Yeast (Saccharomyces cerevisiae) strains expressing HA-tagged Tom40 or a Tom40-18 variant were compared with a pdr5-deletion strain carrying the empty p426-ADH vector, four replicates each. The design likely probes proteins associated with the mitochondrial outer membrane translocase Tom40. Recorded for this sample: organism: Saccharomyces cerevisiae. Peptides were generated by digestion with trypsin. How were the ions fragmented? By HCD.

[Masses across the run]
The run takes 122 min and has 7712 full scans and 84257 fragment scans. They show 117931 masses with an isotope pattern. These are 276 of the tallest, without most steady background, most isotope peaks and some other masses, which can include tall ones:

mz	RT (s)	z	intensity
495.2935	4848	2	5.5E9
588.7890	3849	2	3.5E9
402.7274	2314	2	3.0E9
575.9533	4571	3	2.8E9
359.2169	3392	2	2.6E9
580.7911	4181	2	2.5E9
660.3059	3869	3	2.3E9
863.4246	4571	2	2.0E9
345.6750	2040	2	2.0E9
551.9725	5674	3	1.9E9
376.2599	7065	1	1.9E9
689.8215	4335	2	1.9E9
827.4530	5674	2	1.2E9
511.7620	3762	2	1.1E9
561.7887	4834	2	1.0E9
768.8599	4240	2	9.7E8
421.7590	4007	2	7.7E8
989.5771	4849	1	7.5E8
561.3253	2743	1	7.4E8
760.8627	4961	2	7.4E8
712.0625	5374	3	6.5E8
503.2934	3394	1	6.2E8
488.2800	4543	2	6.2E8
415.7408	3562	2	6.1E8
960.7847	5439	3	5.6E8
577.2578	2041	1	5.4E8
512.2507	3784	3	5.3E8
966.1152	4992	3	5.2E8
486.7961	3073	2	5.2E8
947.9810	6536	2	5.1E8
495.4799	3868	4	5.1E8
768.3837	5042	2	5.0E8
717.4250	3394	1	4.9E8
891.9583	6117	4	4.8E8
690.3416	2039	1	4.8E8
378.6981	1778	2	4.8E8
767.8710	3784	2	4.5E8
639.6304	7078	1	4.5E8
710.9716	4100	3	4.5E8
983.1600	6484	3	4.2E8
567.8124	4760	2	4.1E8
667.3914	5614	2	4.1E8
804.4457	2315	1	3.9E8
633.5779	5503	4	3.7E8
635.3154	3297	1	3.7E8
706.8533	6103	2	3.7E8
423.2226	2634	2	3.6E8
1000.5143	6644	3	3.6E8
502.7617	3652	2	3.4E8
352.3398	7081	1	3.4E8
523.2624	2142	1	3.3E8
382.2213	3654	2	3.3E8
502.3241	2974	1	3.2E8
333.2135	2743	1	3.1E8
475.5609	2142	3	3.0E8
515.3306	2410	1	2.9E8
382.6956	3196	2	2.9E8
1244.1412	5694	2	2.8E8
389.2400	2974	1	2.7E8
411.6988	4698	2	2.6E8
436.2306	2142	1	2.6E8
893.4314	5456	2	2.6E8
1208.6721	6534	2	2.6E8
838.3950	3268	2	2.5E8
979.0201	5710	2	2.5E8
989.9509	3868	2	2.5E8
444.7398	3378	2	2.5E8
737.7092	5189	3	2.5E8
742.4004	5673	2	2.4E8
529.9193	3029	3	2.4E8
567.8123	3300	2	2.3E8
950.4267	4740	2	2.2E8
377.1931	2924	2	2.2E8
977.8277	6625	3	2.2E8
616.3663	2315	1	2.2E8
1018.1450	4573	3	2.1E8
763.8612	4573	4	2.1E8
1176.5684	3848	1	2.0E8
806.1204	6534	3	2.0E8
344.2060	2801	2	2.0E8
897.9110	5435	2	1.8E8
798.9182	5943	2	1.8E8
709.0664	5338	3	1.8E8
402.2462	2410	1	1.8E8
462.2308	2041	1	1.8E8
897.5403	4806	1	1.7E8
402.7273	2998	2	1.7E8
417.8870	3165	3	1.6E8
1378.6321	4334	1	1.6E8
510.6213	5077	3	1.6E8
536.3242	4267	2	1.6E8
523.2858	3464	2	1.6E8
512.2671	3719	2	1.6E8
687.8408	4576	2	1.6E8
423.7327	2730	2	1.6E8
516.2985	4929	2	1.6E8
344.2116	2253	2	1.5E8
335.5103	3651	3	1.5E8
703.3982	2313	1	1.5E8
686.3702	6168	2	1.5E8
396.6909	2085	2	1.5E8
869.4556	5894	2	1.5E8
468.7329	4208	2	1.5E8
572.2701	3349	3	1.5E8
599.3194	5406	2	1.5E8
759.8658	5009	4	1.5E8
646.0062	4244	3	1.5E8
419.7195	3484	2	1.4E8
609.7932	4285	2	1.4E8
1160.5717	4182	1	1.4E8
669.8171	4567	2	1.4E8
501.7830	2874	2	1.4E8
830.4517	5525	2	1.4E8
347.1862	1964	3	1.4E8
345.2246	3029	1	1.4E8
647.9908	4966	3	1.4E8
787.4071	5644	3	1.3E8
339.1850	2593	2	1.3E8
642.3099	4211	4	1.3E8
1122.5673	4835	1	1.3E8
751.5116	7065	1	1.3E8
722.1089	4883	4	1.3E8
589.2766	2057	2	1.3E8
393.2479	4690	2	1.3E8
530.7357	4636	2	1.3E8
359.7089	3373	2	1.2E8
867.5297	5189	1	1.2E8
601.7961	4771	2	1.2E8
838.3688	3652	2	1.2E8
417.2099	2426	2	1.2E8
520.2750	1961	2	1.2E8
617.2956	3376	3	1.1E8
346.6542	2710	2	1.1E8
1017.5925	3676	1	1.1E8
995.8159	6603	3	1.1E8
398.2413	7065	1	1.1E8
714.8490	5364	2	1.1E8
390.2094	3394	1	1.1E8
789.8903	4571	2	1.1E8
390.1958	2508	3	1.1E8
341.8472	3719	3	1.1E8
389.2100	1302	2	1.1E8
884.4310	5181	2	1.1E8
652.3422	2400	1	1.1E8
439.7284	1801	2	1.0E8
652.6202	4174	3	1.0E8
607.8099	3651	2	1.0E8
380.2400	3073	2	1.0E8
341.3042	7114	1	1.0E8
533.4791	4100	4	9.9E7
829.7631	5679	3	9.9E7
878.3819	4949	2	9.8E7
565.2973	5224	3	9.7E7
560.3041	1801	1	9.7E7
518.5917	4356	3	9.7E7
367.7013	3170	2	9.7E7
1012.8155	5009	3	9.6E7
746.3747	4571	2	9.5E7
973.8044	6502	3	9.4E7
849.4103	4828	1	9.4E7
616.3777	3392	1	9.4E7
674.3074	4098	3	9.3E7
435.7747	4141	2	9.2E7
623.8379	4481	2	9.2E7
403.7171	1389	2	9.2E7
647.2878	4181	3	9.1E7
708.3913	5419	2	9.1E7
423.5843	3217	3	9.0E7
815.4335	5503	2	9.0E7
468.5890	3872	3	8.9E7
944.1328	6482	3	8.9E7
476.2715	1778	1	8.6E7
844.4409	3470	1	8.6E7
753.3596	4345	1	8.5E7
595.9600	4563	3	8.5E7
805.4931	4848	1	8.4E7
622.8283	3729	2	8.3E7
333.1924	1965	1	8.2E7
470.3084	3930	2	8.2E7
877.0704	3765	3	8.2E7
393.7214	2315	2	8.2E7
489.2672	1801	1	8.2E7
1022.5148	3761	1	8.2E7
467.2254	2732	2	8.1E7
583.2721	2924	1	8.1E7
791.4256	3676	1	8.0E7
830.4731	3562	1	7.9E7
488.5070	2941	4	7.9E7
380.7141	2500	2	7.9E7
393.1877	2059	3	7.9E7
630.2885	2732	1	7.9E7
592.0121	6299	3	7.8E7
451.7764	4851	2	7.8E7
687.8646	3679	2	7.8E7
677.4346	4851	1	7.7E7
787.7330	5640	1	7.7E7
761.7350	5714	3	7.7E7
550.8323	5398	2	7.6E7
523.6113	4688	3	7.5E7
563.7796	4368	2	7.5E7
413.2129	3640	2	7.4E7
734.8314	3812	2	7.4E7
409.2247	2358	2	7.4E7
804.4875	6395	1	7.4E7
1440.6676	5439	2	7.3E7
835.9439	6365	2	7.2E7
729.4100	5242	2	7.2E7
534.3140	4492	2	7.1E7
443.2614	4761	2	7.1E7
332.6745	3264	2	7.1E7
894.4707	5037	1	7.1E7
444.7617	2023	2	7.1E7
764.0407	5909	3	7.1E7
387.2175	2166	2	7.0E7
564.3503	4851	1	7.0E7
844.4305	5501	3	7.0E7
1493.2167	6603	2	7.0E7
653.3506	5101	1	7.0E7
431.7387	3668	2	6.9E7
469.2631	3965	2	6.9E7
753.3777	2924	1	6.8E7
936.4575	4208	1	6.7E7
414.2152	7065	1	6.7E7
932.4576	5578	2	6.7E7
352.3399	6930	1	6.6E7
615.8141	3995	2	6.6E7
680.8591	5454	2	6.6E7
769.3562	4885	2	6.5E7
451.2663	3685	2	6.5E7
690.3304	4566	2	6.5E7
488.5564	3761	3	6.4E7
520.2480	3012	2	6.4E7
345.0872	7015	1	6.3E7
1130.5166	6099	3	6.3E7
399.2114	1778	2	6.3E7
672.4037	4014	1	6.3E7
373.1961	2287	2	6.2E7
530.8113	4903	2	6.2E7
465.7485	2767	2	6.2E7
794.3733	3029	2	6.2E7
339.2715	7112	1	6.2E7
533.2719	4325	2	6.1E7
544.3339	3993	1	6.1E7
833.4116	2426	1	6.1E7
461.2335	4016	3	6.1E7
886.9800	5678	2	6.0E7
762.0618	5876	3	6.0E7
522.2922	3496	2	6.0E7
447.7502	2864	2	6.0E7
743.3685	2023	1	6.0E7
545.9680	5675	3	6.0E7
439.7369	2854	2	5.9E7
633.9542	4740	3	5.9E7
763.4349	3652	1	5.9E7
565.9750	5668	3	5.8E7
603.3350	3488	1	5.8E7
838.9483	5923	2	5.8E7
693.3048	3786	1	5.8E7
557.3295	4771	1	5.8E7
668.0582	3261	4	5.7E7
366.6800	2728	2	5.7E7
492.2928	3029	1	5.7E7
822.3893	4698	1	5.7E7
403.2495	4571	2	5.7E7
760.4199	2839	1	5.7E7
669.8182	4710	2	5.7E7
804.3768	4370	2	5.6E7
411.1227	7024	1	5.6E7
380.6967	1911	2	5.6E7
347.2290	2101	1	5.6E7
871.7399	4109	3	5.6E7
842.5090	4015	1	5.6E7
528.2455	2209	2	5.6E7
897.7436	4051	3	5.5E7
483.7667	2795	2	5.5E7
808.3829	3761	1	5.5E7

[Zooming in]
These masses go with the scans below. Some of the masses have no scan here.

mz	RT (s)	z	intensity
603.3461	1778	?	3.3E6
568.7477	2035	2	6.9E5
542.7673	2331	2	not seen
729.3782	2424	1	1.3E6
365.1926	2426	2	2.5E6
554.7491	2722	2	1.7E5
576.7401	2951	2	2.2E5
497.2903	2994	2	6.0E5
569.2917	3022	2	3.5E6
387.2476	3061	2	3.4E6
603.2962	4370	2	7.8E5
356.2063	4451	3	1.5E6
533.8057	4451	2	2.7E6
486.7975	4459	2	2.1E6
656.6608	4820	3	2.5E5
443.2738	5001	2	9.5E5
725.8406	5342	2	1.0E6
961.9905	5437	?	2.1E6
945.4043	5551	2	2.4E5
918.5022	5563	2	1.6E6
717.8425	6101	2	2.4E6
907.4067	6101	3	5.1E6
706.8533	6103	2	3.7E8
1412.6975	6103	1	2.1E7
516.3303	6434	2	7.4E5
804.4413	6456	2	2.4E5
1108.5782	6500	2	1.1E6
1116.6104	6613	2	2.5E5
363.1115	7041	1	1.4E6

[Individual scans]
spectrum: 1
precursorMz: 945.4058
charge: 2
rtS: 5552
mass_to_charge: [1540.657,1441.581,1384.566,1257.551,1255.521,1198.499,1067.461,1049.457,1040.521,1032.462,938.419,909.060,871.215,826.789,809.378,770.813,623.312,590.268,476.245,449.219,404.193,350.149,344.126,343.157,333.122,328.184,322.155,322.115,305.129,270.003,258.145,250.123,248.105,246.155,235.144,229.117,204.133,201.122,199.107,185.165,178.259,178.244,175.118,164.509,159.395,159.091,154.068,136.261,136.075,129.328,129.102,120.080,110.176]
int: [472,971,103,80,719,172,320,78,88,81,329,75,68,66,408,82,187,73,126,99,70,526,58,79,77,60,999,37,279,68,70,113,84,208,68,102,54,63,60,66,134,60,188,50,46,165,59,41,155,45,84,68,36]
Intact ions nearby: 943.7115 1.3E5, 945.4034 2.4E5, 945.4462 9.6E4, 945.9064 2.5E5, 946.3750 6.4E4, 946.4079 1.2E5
Match: WYVGEGMEEGEFTEAR (high, 99%)
Interpreted peaks: imm F = 120.080, imm Y = 136.075, imm W = 159.091, y1 = 175.118, y2 = 246.155, a2 = 322.155, internal-VGEG = 343.157, b2 = 350.149, b3 = 449.219, y4 = 476.245, y5 = 623.312, y7 = 809.378, y8 = 938.419, y9-H2O = 1049.457, y9 = 1067.461, y10 = 1198.499, y11 = 1255.521, y12 = 1384.566, y13 = 1441.581, y14 = 1540.657

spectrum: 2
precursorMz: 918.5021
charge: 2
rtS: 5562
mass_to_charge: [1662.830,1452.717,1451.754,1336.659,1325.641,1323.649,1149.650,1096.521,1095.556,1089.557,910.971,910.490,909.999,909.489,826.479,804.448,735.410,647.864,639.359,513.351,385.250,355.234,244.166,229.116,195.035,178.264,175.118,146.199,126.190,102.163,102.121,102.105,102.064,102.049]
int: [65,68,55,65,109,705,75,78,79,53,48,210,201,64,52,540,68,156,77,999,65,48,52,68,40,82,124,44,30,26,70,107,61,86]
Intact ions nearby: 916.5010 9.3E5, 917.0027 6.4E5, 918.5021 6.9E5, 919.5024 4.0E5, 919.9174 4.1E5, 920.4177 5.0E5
Match: IDAIEQPSRPTDKPLR (fairly high, 90%)
Interpreted peaks: y1 = 175.118, b2 = 229.116, y3 = 385.250, y4 = 513.351, y11-NH3++ = 639.359, y11++ = 647.864, y14++ = 804.448, y7 = 826.479, p-H2O++ = 909.489, p-NH3++ = 909.999, b10-H2O = 1089.557, y10-NH3 = 1149.650, b12 = 1323.649, b13 = 1451.754

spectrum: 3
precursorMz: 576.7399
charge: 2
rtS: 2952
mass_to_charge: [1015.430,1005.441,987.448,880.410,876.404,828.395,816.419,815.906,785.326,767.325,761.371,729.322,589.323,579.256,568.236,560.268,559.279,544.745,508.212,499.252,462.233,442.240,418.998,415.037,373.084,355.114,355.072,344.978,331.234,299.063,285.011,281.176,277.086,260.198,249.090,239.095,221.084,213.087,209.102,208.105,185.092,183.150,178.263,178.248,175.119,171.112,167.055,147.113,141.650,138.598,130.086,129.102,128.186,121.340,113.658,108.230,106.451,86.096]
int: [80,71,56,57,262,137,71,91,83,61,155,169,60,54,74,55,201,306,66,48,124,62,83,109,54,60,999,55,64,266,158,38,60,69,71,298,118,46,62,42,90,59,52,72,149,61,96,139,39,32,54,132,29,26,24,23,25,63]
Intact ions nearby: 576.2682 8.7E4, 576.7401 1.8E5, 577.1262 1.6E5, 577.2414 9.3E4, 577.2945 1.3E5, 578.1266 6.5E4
Match: M[Oxidation]EDGDEEALK (high, 99%)
Interpreted peaks: imm L/I = 86.096, y1-H2O = 129.102, y1-NH3 = 130.086, y1 = 147.113, b2-CH4SO = 213.087, a2 = 249.090, y2 = 260.198, b2 = 277.086, y3 = 331.234, p-CH4SO++ = 544.745, p-NH3++ = 568.236, y5 = 589.323, y7 = 761.371, y8 = 876.404, y9 = 1005.441

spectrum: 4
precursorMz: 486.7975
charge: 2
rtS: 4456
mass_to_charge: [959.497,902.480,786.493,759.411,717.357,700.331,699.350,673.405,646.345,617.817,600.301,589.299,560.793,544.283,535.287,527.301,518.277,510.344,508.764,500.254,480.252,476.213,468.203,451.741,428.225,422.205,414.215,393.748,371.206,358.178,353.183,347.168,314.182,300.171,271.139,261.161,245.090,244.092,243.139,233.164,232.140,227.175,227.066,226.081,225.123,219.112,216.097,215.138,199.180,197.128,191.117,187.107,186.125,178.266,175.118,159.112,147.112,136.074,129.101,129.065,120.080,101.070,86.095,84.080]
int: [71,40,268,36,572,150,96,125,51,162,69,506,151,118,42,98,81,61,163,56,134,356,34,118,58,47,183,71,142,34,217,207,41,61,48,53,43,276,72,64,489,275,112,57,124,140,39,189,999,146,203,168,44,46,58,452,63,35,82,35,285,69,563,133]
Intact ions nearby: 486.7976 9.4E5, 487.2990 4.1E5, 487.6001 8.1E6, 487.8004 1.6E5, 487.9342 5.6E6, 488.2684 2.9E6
Match: SVLYHILK (fairly high, 95%)
Interpreted peaks: imm K-NH3 = 84.080, imm L/I = 86.095, y1-H2O = 129.101, imm Y = 136.074, y1 = 147.112, a2 = 159.112, b2 = 187.107, y6++ = 393.748, y4 = 510.344, y5 = 673.405, y6 = 786.493

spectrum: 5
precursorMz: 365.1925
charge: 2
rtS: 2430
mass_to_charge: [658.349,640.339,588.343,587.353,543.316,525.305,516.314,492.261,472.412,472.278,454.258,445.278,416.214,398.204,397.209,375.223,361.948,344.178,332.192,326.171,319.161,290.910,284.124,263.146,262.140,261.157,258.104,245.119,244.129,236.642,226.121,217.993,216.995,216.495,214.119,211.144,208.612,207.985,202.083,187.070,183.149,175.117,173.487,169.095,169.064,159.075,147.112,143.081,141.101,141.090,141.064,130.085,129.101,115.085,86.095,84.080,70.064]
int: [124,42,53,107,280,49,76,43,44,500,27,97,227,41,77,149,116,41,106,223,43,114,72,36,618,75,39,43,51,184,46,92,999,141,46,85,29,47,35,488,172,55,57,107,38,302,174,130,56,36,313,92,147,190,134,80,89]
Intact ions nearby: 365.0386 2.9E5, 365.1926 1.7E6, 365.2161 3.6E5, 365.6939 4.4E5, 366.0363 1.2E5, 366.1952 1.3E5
Match: ADAPIDK (high, 99%)
Interpreted peaks: imm P = 70.064, imm K-NH3 = 84.080, imm L/I = 86.095, y1-H2O = 129.101, y1-NH3 = 130.085, internal-AP-CO = 141.101, y1 = 147.112, a2 = 159.075, internal-AP = 169.095, internal-PI-CO = 183.149, b2 = 187.070, internal-PI = 211.144, y4++ = 236.642, y2-H2O = 244.129, b3 = 258.104, y2 = 262.140, internal-DAP = 284.124, internal-PID = 326.171, y3 = 375.223, internal-DAPI = 397.209, y4-H2O = 454.258, y4 = 472.278, y5-H2O = 525.305, y5 = 543.316, y6-H2O = 640.339, y6 = 658.349
Looks chimeric with: AAAALAGGK, charge 2, m/z 365.22; its peaks: b2 = 143.081, b3 = 214.119, y3 = 261.157, y4 = 332.192, y5 = 445.278, y6 = 516.314, y7 = 587.353

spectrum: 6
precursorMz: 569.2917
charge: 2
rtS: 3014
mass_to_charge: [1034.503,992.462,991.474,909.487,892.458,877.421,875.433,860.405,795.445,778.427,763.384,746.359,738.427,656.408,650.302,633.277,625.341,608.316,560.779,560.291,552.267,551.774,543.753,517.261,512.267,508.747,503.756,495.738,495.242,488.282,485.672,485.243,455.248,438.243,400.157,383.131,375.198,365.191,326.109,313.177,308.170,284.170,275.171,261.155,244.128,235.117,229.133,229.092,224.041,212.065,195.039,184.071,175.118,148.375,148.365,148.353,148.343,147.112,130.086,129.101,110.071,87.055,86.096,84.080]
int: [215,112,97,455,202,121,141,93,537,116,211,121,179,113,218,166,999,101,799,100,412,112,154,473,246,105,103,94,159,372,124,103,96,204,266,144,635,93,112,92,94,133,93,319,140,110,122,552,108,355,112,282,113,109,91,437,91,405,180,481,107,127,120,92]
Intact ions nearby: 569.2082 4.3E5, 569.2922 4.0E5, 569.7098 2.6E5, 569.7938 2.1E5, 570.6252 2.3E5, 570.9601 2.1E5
Match: NNNGIHINNK (high, 99%)
Interpreted peaks: imm K-NH3 = 84.080, imm L/I = 86.096, a1 = 87.055, imm H = 110.071, y1-H2O = 129.101, y1-NH3 = 130.086, y1 = 147.112, b2-NH3 = 212.065, b2 = 229.092, y2-NH3 = 244.128, y2 = 261.155, internal-GIH = 308.170, y5++ = 313.177, b3-NH3 = 326.109, internal-HIN = 365.191, y3 = 375.198, b4-NH3 = 383.131, b4 = 400.157, y8++ = 455.248, y4 = 488.282, y9-NH3++ = 503.756, y9++ = 512.267, p-H2O++ = 560.291, p-NH3++ = 560.779, y5-NH3 = 608.316, y5 = 625.341, b6-NH3 = 633.277, b6 = 650.302, y6 = 738.427, b7-NH3 = 746.359, b7 = 763.384, y7-NH3 = 778.427, y7 = 795.445, b8-NH3 = 860.405, b8 = 877.421, y8-NH3 = 892.458, y8 = 909.487, b9 = 991.474

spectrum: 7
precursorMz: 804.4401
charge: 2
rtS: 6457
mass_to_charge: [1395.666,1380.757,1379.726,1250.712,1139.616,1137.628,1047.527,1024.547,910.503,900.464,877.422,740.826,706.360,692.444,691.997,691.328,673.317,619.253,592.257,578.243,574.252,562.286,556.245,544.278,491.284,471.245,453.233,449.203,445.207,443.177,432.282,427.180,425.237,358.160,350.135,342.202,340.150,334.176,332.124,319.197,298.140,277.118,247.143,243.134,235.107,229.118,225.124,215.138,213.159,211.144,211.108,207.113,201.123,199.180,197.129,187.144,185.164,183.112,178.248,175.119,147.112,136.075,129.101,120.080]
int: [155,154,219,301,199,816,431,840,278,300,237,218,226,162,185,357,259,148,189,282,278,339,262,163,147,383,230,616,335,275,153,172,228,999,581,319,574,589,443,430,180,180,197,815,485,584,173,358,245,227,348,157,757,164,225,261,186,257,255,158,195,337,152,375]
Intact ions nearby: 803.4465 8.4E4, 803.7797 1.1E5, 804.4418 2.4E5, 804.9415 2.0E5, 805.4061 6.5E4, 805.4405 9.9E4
Match: EVEIINSMFLLTAK (high, 99%)
Interpreted peaks: imm F = 120.080, y1-H2O = 129.101, y1 = 147.112, a2 = 201.123, b2-H2O = 211.108, b2 = 229.118, y3 = 319.197, b3-H2O = 340.150, internal-VEI = 342.202, b3 = 358.160, y4 = 432.282, b4-H2O = 453.233, b4 = 471.245, y8 = 910.503, y9 = 1024.547, y10 = 1137.628, y11 = 1250.712

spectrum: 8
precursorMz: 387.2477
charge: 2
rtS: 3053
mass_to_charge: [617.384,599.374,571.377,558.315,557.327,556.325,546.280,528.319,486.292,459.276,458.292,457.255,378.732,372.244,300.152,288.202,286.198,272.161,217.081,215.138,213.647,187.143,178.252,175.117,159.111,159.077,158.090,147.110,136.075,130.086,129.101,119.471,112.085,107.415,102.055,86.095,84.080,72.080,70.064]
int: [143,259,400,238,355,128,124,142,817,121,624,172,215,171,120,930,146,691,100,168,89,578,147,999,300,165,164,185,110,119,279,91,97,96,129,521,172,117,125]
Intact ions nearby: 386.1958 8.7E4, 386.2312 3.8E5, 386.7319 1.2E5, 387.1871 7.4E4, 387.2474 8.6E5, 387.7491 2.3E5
Match: TGIITLR (low, 60%); or none of these (low, 40%)
Interpreted peaks: imm L/I = 86.095, y1-NH3 = 158.090, b2 = 159.077, y1 = 175.117, internal-IT-CO = 187.143, internal-IT = 215.138, b3 = 272.161, y2 = 288.202, p-NH3++ = 378.732, b5 = 486.292, a6 = 571.377, b6 = 599.374

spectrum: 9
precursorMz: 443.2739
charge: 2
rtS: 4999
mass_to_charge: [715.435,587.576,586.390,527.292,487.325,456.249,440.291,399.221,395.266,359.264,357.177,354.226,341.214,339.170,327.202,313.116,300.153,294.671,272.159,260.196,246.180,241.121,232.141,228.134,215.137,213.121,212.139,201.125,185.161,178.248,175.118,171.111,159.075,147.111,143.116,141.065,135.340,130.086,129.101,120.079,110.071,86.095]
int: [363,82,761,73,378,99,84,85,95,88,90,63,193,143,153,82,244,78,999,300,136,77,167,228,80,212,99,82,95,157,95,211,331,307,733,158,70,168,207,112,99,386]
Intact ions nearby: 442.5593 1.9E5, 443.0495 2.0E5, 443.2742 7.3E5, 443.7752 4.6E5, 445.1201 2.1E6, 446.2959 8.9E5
Match: GLELNLVK (fairly high, 95%)
Interpreted peaks: imm L/I = 86.095, y1-H2O = 129.101, y1-NH3 = 130.086, a2 = 143.116, y1 = 147.111, b2 = 171.111, internal-LN = 228.134, y2 = 246.180, a3 = 272.159, b3 = 300.153, internal-NLV = 327.202, internal-LNL = 341.214, internal-ELN = 357.177, y3 = 359.264, y5 = 586.390, y6 = 715.435

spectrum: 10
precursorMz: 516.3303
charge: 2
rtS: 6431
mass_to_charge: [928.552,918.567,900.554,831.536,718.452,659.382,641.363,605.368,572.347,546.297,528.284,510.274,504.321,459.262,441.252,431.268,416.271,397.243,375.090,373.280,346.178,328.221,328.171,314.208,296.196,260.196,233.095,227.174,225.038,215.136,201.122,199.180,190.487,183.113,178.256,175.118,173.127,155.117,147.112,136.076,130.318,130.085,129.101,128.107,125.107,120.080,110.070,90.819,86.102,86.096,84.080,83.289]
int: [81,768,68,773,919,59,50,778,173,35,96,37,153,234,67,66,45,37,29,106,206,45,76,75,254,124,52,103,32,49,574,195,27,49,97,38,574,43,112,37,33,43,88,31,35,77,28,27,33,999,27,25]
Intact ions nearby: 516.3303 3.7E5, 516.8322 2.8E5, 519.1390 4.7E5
Match: LSIITMLIK (high, 99%)
Interpreted peaks: imm K-NH3 = 84.080, imm L/I = 86.096, y1-H2O = 129.101, y1-NH3 = 130.085, y1 = 147.112, a2 = 173.127, b2-H2O = 183.113, internal-II-CO = 199.180, b2 = 201.122, internal-IT = 215.136, internal-II = 227.174, internal-TM = 233.095, y2 = 260.196, b3-H2O = 296.196, b3 = 314.208, internal-ITM-H2O = 328.171, internal-IIT = 328.221, internal-ITM = 346.178, y3 = 373.280, y7++ = 416.271, internal-IITM = 459.262, y4 = 504.321, y5 = 605.368, b6-H2O = 641.363, b6 = 659.382, y6 = 718.452, y7 = 831.536, y8-H2O = 900.554, y8 = 918.567

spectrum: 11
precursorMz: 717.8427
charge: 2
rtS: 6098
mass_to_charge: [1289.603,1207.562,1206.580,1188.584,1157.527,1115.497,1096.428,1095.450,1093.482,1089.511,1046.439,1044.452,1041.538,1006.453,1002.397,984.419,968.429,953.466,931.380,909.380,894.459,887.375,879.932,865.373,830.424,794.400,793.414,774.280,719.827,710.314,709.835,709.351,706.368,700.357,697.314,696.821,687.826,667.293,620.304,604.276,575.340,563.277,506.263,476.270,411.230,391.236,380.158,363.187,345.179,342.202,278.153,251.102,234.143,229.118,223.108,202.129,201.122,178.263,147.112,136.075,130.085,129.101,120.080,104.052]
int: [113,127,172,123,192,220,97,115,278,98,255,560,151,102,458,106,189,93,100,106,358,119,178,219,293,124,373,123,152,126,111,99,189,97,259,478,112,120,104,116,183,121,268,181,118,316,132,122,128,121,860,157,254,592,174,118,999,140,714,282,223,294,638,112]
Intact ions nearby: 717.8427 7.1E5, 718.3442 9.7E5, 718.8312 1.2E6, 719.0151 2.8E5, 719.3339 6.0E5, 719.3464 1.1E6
Match: DILSVDYTDIMK with a sodium ion in place of a proton (+21.982 Da) (unlocalised) (fairly high, 90%)
Interpreted peaks: imm M = 104.052, y1-H2O = 129.101, y1-NH3 = 130.085, imm Y = 136.075, y1 = 147.112, a2 = 201.122, b2 = 229.118, y2 = 278.153, b3 = 342.202, y3 = 391.236, y4 = 506.263, y8 = 1006.453, b9 = 1044.452, y9 = 1093.482, b10 = 1157.527

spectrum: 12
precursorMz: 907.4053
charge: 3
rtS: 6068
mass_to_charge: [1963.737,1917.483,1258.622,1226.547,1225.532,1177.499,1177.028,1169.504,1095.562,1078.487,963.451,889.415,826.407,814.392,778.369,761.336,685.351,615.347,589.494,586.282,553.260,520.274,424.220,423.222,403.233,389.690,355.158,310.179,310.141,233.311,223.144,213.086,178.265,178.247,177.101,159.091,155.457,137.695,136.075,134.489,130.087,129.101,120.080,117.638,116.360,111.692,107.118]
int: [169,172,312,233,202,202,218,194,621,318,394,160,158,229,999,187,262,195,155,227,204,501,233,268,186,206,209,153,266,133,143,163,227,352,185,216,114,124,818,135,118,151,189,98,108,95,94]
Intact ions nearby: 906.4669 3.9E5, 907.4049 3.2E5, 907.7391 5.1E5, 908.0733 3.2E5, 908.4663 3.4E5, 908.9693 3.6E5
Match: GFYPPDIYVEWQM[Oxidation]N[Deamidated]GQPQENYK (fairly high, 90%)
Interpreted peaks: imm F = 120.080, y1-H2O = 129.101, y1-NH3 = 130.087, imm Y = 136.075, imm W = 159.091, a2 = 177.101, internal-PD = 213.086, internal-PPD = 310.141, y2 = 310.179, y6++ = 389.690, internal-PPDI = 423.222, y3 = 424.220, y4 = 553.260, y6-NH3 = 761.336, y6 = 778.369, y7-NH3 = 889.415, y8 = 963.451, y9 = 1078.487, y19++ = 1177.028, y10 = 1225.532

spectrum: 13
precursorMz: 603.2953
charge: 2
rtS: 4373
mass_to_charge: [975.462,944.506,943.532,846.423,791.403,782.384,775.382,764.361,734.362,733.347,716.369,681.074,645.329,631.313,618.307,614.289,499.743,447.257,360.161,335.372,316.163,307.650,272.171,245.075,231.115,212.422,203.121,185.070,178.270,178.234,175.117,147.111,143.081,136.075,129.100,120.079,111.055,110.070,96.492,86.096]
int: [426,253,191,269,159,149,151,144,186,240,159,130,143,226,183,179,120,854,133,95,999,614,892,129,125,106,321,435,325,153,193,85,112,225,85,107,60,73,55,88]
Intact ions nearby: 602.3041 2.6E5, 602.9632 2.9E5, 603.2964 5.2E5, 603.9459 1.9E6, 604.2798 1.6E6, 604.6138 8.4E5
Match: VMELDESINR (medium, 80%); or none of these (very low, 20%)
Interpreted peaks: imm L/I = 86.096, y1 = 175.117, a2 = 203.121, b2 = 231.115, b3 = 360.161, y5 = 618.307, y6 = 733.347, y7 = 846.423, y8 = 975.462

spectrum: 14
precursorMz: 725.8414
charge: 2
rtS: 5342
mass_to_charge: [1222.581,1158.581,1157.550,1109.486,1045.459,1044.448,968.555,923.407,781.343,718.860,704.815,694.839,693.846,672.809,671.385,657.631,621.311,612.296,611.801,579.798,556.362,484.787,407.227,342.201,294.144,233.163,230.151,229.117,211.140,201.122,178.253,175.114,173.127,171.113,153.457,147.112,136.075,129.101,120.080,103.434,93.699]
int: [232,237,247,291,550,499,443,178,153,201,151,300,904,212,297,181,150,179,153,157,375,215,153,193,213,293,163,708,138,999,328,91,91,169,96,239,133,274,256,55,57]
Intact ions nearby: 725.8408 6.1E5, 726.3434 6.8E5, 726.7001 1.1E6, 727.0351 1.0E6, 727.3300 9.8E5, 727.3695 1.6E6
Match: DILSVDYTDIM[Oxidation]K and a sodium ion in place of a proton (+21.982 Da), position not fixed by the fragments (very low, 30%); or none of these (medium, 70%)
Interpreted peaks: y1-H2O = 129.101, imm Y = 136.075, y1 = 147.112, a2 = 201.122, b2 = 229.117, y2-CH4SO = 230.151, y2 = 294.144, b3 = 342.201, y3 = 407.227, b9 = 1044.448, b9 iso1 = 1045.459, y9 = 1109.486, b10 = 1157.550, y10 = 1222.581

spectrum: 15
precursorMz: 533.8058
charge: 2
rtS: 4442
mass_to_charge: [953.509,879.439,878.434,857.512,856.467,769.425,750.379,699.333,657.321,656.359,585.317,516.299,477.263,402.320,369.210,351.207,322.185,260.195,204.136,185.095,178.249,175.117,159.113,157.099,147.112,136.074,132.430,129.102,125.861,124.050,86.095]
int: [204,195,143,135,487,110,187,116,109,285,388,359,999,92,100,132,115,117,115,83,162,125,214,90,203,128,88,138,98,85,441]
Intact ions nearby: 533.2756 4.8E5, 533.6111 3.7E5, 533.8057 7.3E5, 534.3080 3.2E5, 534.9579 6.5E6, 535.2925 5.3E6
Match: IPSLAPHFGK (high, 99%)
Interpreted peaks: imm L/I = 86.095, y1-H2O = 129.102, y1 = 147.112, y2 = 204.136, y3 = 351.207, y9++ = 477.263, y5 = 585.317, y6 = 656.359, y7 = 769.425, y8 = 856.467, y9 = 953.509

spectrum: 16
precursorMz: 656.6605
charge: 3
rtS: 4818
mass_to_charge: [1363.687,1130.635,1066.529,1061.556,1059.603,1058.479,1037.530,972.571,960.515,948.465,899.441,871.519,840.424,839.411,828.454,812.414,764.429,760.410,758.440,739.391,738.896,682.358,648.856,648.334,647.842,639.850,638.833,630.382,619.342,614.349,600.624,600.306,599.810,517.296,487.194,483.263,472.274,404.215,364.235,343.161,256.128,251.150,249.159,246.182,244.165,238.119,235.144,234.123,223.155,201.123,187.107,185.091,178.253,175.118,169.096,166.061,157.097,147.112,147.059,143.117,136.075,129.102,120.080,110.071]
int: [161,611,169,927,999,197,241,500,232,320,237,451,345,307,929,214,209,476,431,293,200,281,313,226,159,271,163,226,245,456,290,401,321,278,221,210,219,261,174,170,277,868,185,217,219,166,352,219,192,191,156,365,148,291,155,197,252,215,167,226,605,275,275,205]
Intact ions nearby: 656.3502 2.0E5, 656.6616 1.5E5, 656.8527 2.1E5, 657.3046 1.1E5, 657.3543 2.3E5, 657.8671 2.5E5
Match: AVC[+71.0371]M[+15.9949]LSNTTSIAEAWKR (fairly high, 90%)
Interpreted peaks: a2 = 143.117, y1 = 175.118, y3-NH3 = 472.274, y11++ = 638.833, y12++ = 682.358, y13++ = 738.896, y6 = 760.410, y14++ = 812.414, y15++ = 899.441, y8 = 960.515, y9 = 1061.556, y12 = 1363.687

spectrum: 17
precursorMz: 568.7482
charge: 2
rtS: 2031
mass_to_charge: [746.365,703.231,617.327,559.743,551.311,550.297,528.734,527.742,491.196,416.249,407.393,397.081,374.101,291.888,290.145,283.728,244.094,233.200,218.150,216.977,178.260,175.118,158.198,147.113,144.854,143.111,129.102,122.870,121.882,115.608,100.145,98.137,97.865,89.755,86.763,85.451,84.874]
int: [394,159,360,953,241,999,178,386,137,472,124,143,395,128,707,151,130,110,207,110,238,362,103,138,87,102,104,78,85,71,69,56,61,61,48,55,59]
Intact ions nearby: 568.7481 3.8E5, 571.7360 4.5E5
Match: QDM[Oxidation]ESNPTAK (high, 99%)
Interpreted peaks: y1-H2O = 129.102, y1 = 147.113, y2 = 218.150, b2 = 244.094, b3-NH3 = 374.101, y4 = 416.249, p-H2O++ = 559.743, y6 = 617.327, b6-H2O = 703.231, y7 = 746.365

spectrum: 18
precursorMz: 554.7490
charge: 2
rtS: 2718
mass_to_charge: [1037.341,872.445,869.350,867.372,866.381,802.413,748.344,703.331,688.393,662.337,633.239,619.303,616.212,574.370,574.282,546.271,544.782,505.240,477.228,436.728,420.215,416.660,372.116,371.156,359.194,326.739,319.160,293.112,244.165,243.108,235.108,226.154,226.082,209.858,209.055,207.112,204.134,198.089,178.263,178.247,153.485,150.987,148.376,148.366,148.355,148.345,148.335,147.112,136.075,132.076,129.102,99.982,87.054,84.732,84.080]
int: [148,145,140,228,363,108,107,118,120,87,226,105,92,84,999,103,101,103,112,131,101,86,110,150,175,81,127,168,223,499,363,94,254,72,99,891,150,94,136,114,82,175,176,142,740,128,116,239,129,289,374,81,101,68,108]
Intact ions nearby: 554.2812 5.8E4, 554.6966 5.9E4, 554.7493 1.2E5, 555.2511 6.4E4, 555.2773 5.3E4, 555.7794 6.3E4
Match: NQYEPGTN[Deamidated]GK (high, 99%)
Interpreted peaks: imm K-NH3 = 84.080, a1 = 87.054, y1-H2O = 129.102, imm Y = 136.075, y1 = 147.112, y2 = 204.134, b2-NH3 = 226.082, b2 = 243.108, y3 = 319.160, internal-PGTN[Deamidated] = 371.156, y5 = 477.228, y6 = 574.282, y7 = 703.331, y8 = 866.381

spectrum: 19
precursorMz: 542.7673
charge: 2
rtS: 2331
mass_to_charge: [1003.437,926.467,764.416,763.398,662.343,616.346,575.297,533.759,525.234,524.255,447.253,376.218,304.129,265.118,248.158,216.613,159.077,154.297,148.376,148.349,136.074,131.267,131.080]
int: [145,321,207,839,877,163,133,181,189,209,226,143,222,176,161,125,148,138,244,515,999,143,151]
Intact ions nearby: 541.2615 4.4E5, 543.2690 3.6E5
Match: GTYTSQAQTK (high, 99%)
Interpreted peaks: a2 = 131.080, imm Y = 136.074, b2 = 159.077, y2 = 248.158, internal-TY = 265.118, b3-H2O = 304.129, y3 = 376.218, y4 = 447.253, p-H2O++ = 533.759, y6 = 662.343, y7 = 763.398, y8 = 926.467

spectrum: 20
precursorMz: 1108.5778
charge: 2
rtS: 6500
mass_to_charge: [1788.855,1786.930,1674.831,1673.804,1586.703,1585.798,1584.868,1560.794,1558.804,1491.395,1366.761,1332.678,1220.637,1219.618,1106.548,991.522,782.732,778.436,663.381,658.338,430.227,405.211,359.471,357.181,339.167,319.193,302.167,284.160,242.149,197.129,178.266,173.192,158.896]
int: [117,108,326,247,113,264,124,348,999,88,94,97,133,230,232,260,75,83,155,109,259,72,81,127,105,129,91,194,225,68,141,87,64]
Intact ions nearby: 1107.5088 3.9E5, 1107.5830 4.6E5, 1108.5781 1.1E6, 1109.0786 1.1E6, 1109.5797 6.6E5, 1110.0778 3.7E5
Match: TSIQIDPELLDNVDEFVIR (fairly high, 90%)
Interpreted peaks: internal-IQ = 242.149, b3-H2O = 284.160, b3 = 302.167, b4 = 430.227, b6 = 658.338, y5 = 663.381, y8 = 991.522, y9 = 1106.548, y10 = 1219.618, y13 = 1558.804, y15 = 1786.930

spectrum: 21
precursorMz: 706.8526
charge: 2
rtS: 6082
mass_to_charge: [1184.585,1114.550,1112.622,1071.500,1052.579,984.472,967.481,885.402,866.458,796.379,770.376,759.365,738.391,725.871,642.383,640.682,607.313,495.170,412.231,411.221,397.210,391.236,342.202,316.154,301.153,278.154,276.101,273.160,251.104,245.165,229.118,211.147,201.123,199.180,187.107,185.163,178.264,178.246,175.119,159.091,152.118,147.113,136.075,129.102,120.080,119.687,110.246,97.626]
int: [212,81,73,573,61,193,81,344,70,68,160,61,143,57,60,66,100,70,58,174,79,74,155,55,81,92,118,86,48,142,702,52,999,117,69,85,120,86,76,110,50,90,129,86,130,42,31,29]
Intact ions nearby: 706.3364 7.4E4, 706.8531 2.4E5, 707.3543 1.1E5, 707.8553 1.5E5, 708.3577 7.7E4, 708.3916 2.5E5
Against scan 11, this peptide measures about 21.98 Da lighter. The peaks in common include scan 11's b2, b3, y1, y2 and y3. Moved by the same mass: scan 11's y8 to 984.472, y9 to 1071.500.
Match: DILSVDYTDIMK (high, 99%)
Interpreted peaks: y1-H2O = 129.102, imm Y = 136.075, y1 = 147.113, internal-SV = 187.107, a2 = 201.123, b2 = 229.118, y2 = 278.154, b3 = 342.202, y3 = 391.236, b4-H2O = 411.221, internal-DYTD = 495.170, y5 = 607.313, y6 = 770.376, y7 = 885.402, y8 = 984.472, y9 = 1071.500, y10 = 1184.585

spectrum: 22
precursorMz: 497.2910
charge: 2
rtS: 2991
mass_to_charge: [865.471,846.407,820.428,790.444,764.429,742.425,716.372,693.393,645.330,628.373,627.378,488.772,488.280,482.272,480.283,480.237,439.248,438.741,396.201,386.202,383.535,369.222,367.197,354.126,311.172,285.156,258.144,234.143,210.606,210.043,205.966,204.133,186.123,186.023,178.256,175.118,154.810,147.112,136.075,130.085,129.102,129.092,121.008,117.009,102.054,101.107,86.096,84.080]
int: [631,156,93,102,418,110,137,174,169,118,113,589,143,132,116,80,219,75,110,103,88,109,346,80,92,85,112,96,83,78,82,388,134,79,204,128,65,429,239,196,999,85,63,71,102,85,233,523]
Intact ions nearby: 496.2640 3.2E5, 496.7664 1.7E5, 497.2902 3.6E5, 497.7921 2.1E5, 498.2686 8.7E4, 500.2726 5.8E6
Match: KTANVLYGK (high, 99%)
Interpreted peaks: imm K-NH3 = 84.080, imm L/I = 86.096, a1 = 101.107, y1-H2O = 129.102, y1-NH3 = 130.085, imm Y = 136.075, y1 = 147.112, y2-H2O = 186.123, y2 = 204.133, internal-ANV = 285.156, y3 = 367.197, internal-TANV = 386.202, y4 = 480.283, p-H2O++ = 488.280, p-NH3++ = 488.772, b6 = 627.378, y6 = 693.393, y7 = 764.429, b7 = 790.444, y8 = 865.471

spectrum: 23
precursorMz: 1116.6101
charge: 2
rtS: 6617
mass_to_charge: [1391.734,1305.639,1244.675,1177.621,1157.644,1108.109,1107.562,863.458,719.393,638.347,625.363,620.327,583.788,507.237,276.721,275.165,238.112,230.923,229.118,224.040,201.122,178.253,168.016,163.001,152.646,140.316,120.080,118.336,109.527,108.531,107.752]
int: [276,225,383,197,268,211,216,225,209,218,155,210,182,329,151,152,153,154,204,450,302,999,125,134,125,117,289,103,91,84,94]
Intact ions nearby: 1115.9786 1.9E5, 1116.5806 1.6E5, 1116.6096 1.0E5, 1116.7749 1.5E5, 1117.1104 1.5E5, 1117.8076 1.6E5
Match: SIISQLAQFSPDIIVIGTSDK (fairly high, 90%)
Interpreted peaks: imm F = 120.080, b2 = 201.122, y5 = 507.237, y6 = 620.327, b6-NH3 = 625.363, y7 = 719.393, p-NH3++ = 1108.109, y11 = 1157.644, y12 = 1244.675, y13 = 1391.734

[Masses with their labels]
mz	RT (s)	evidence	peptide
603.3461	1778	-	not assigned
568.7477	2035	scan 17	QDM[Oxidation]ESNPTAK
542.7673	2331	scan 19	GTYTSQAQTK
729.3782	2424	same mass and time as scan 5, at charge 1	ADAPIDK
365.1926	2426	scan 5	ADAPIDK
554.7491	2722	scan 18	NQYEPGTN[Deamidated]GK
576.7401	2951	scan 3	M[Oxidation]EDGDEEALK
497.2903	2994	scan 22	KTANVLYGK
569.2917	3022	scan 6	NNNGIHINNK
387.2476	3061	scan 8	TGIITLR (uncertain)
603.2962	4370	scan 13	VMELDESINR (uncertain)
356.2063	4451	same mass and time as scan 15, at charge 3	IPSLAPHFGK
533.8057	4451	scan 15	IPSLAPHFGK
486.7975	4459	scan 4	SVLYHILK
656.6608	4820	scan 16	AVC[+71.0371]M[+15.9949]LSNTTSIAEAWKR
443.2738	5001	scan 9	GLELNLVK
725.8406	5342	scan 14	DILSVDYTDIM[Oxidation]K and a sodium ion in place of a proton (+21.982 Da), position not fixed by the fragments (only a guess)
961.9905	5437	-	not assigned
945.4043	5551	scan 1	WYVGEGMEEGEFTEAR
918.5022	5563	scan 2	IDAIEQPSRPTDKPLR
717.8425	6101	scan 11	DILSVDYTDIMK + a sodium ion in place of a proton (+21.982 Da) (site open)
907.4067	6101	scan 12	GFYPPDIYVEWQM[Oxidation]N[Deamidated]GQPQENYK
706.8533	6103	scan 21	DILSVDYTDIMK
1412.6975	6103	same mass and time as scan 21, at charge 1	DILSVDYTDIMK
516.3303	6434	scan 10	LSIITMLIK
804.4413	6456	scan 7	EVEIINSMFLLTAK
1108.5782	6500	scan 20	TSIQIDPELLDNVDEFVIR
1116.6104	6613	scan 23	SIISQLAQFSPDIIVIGTSDK
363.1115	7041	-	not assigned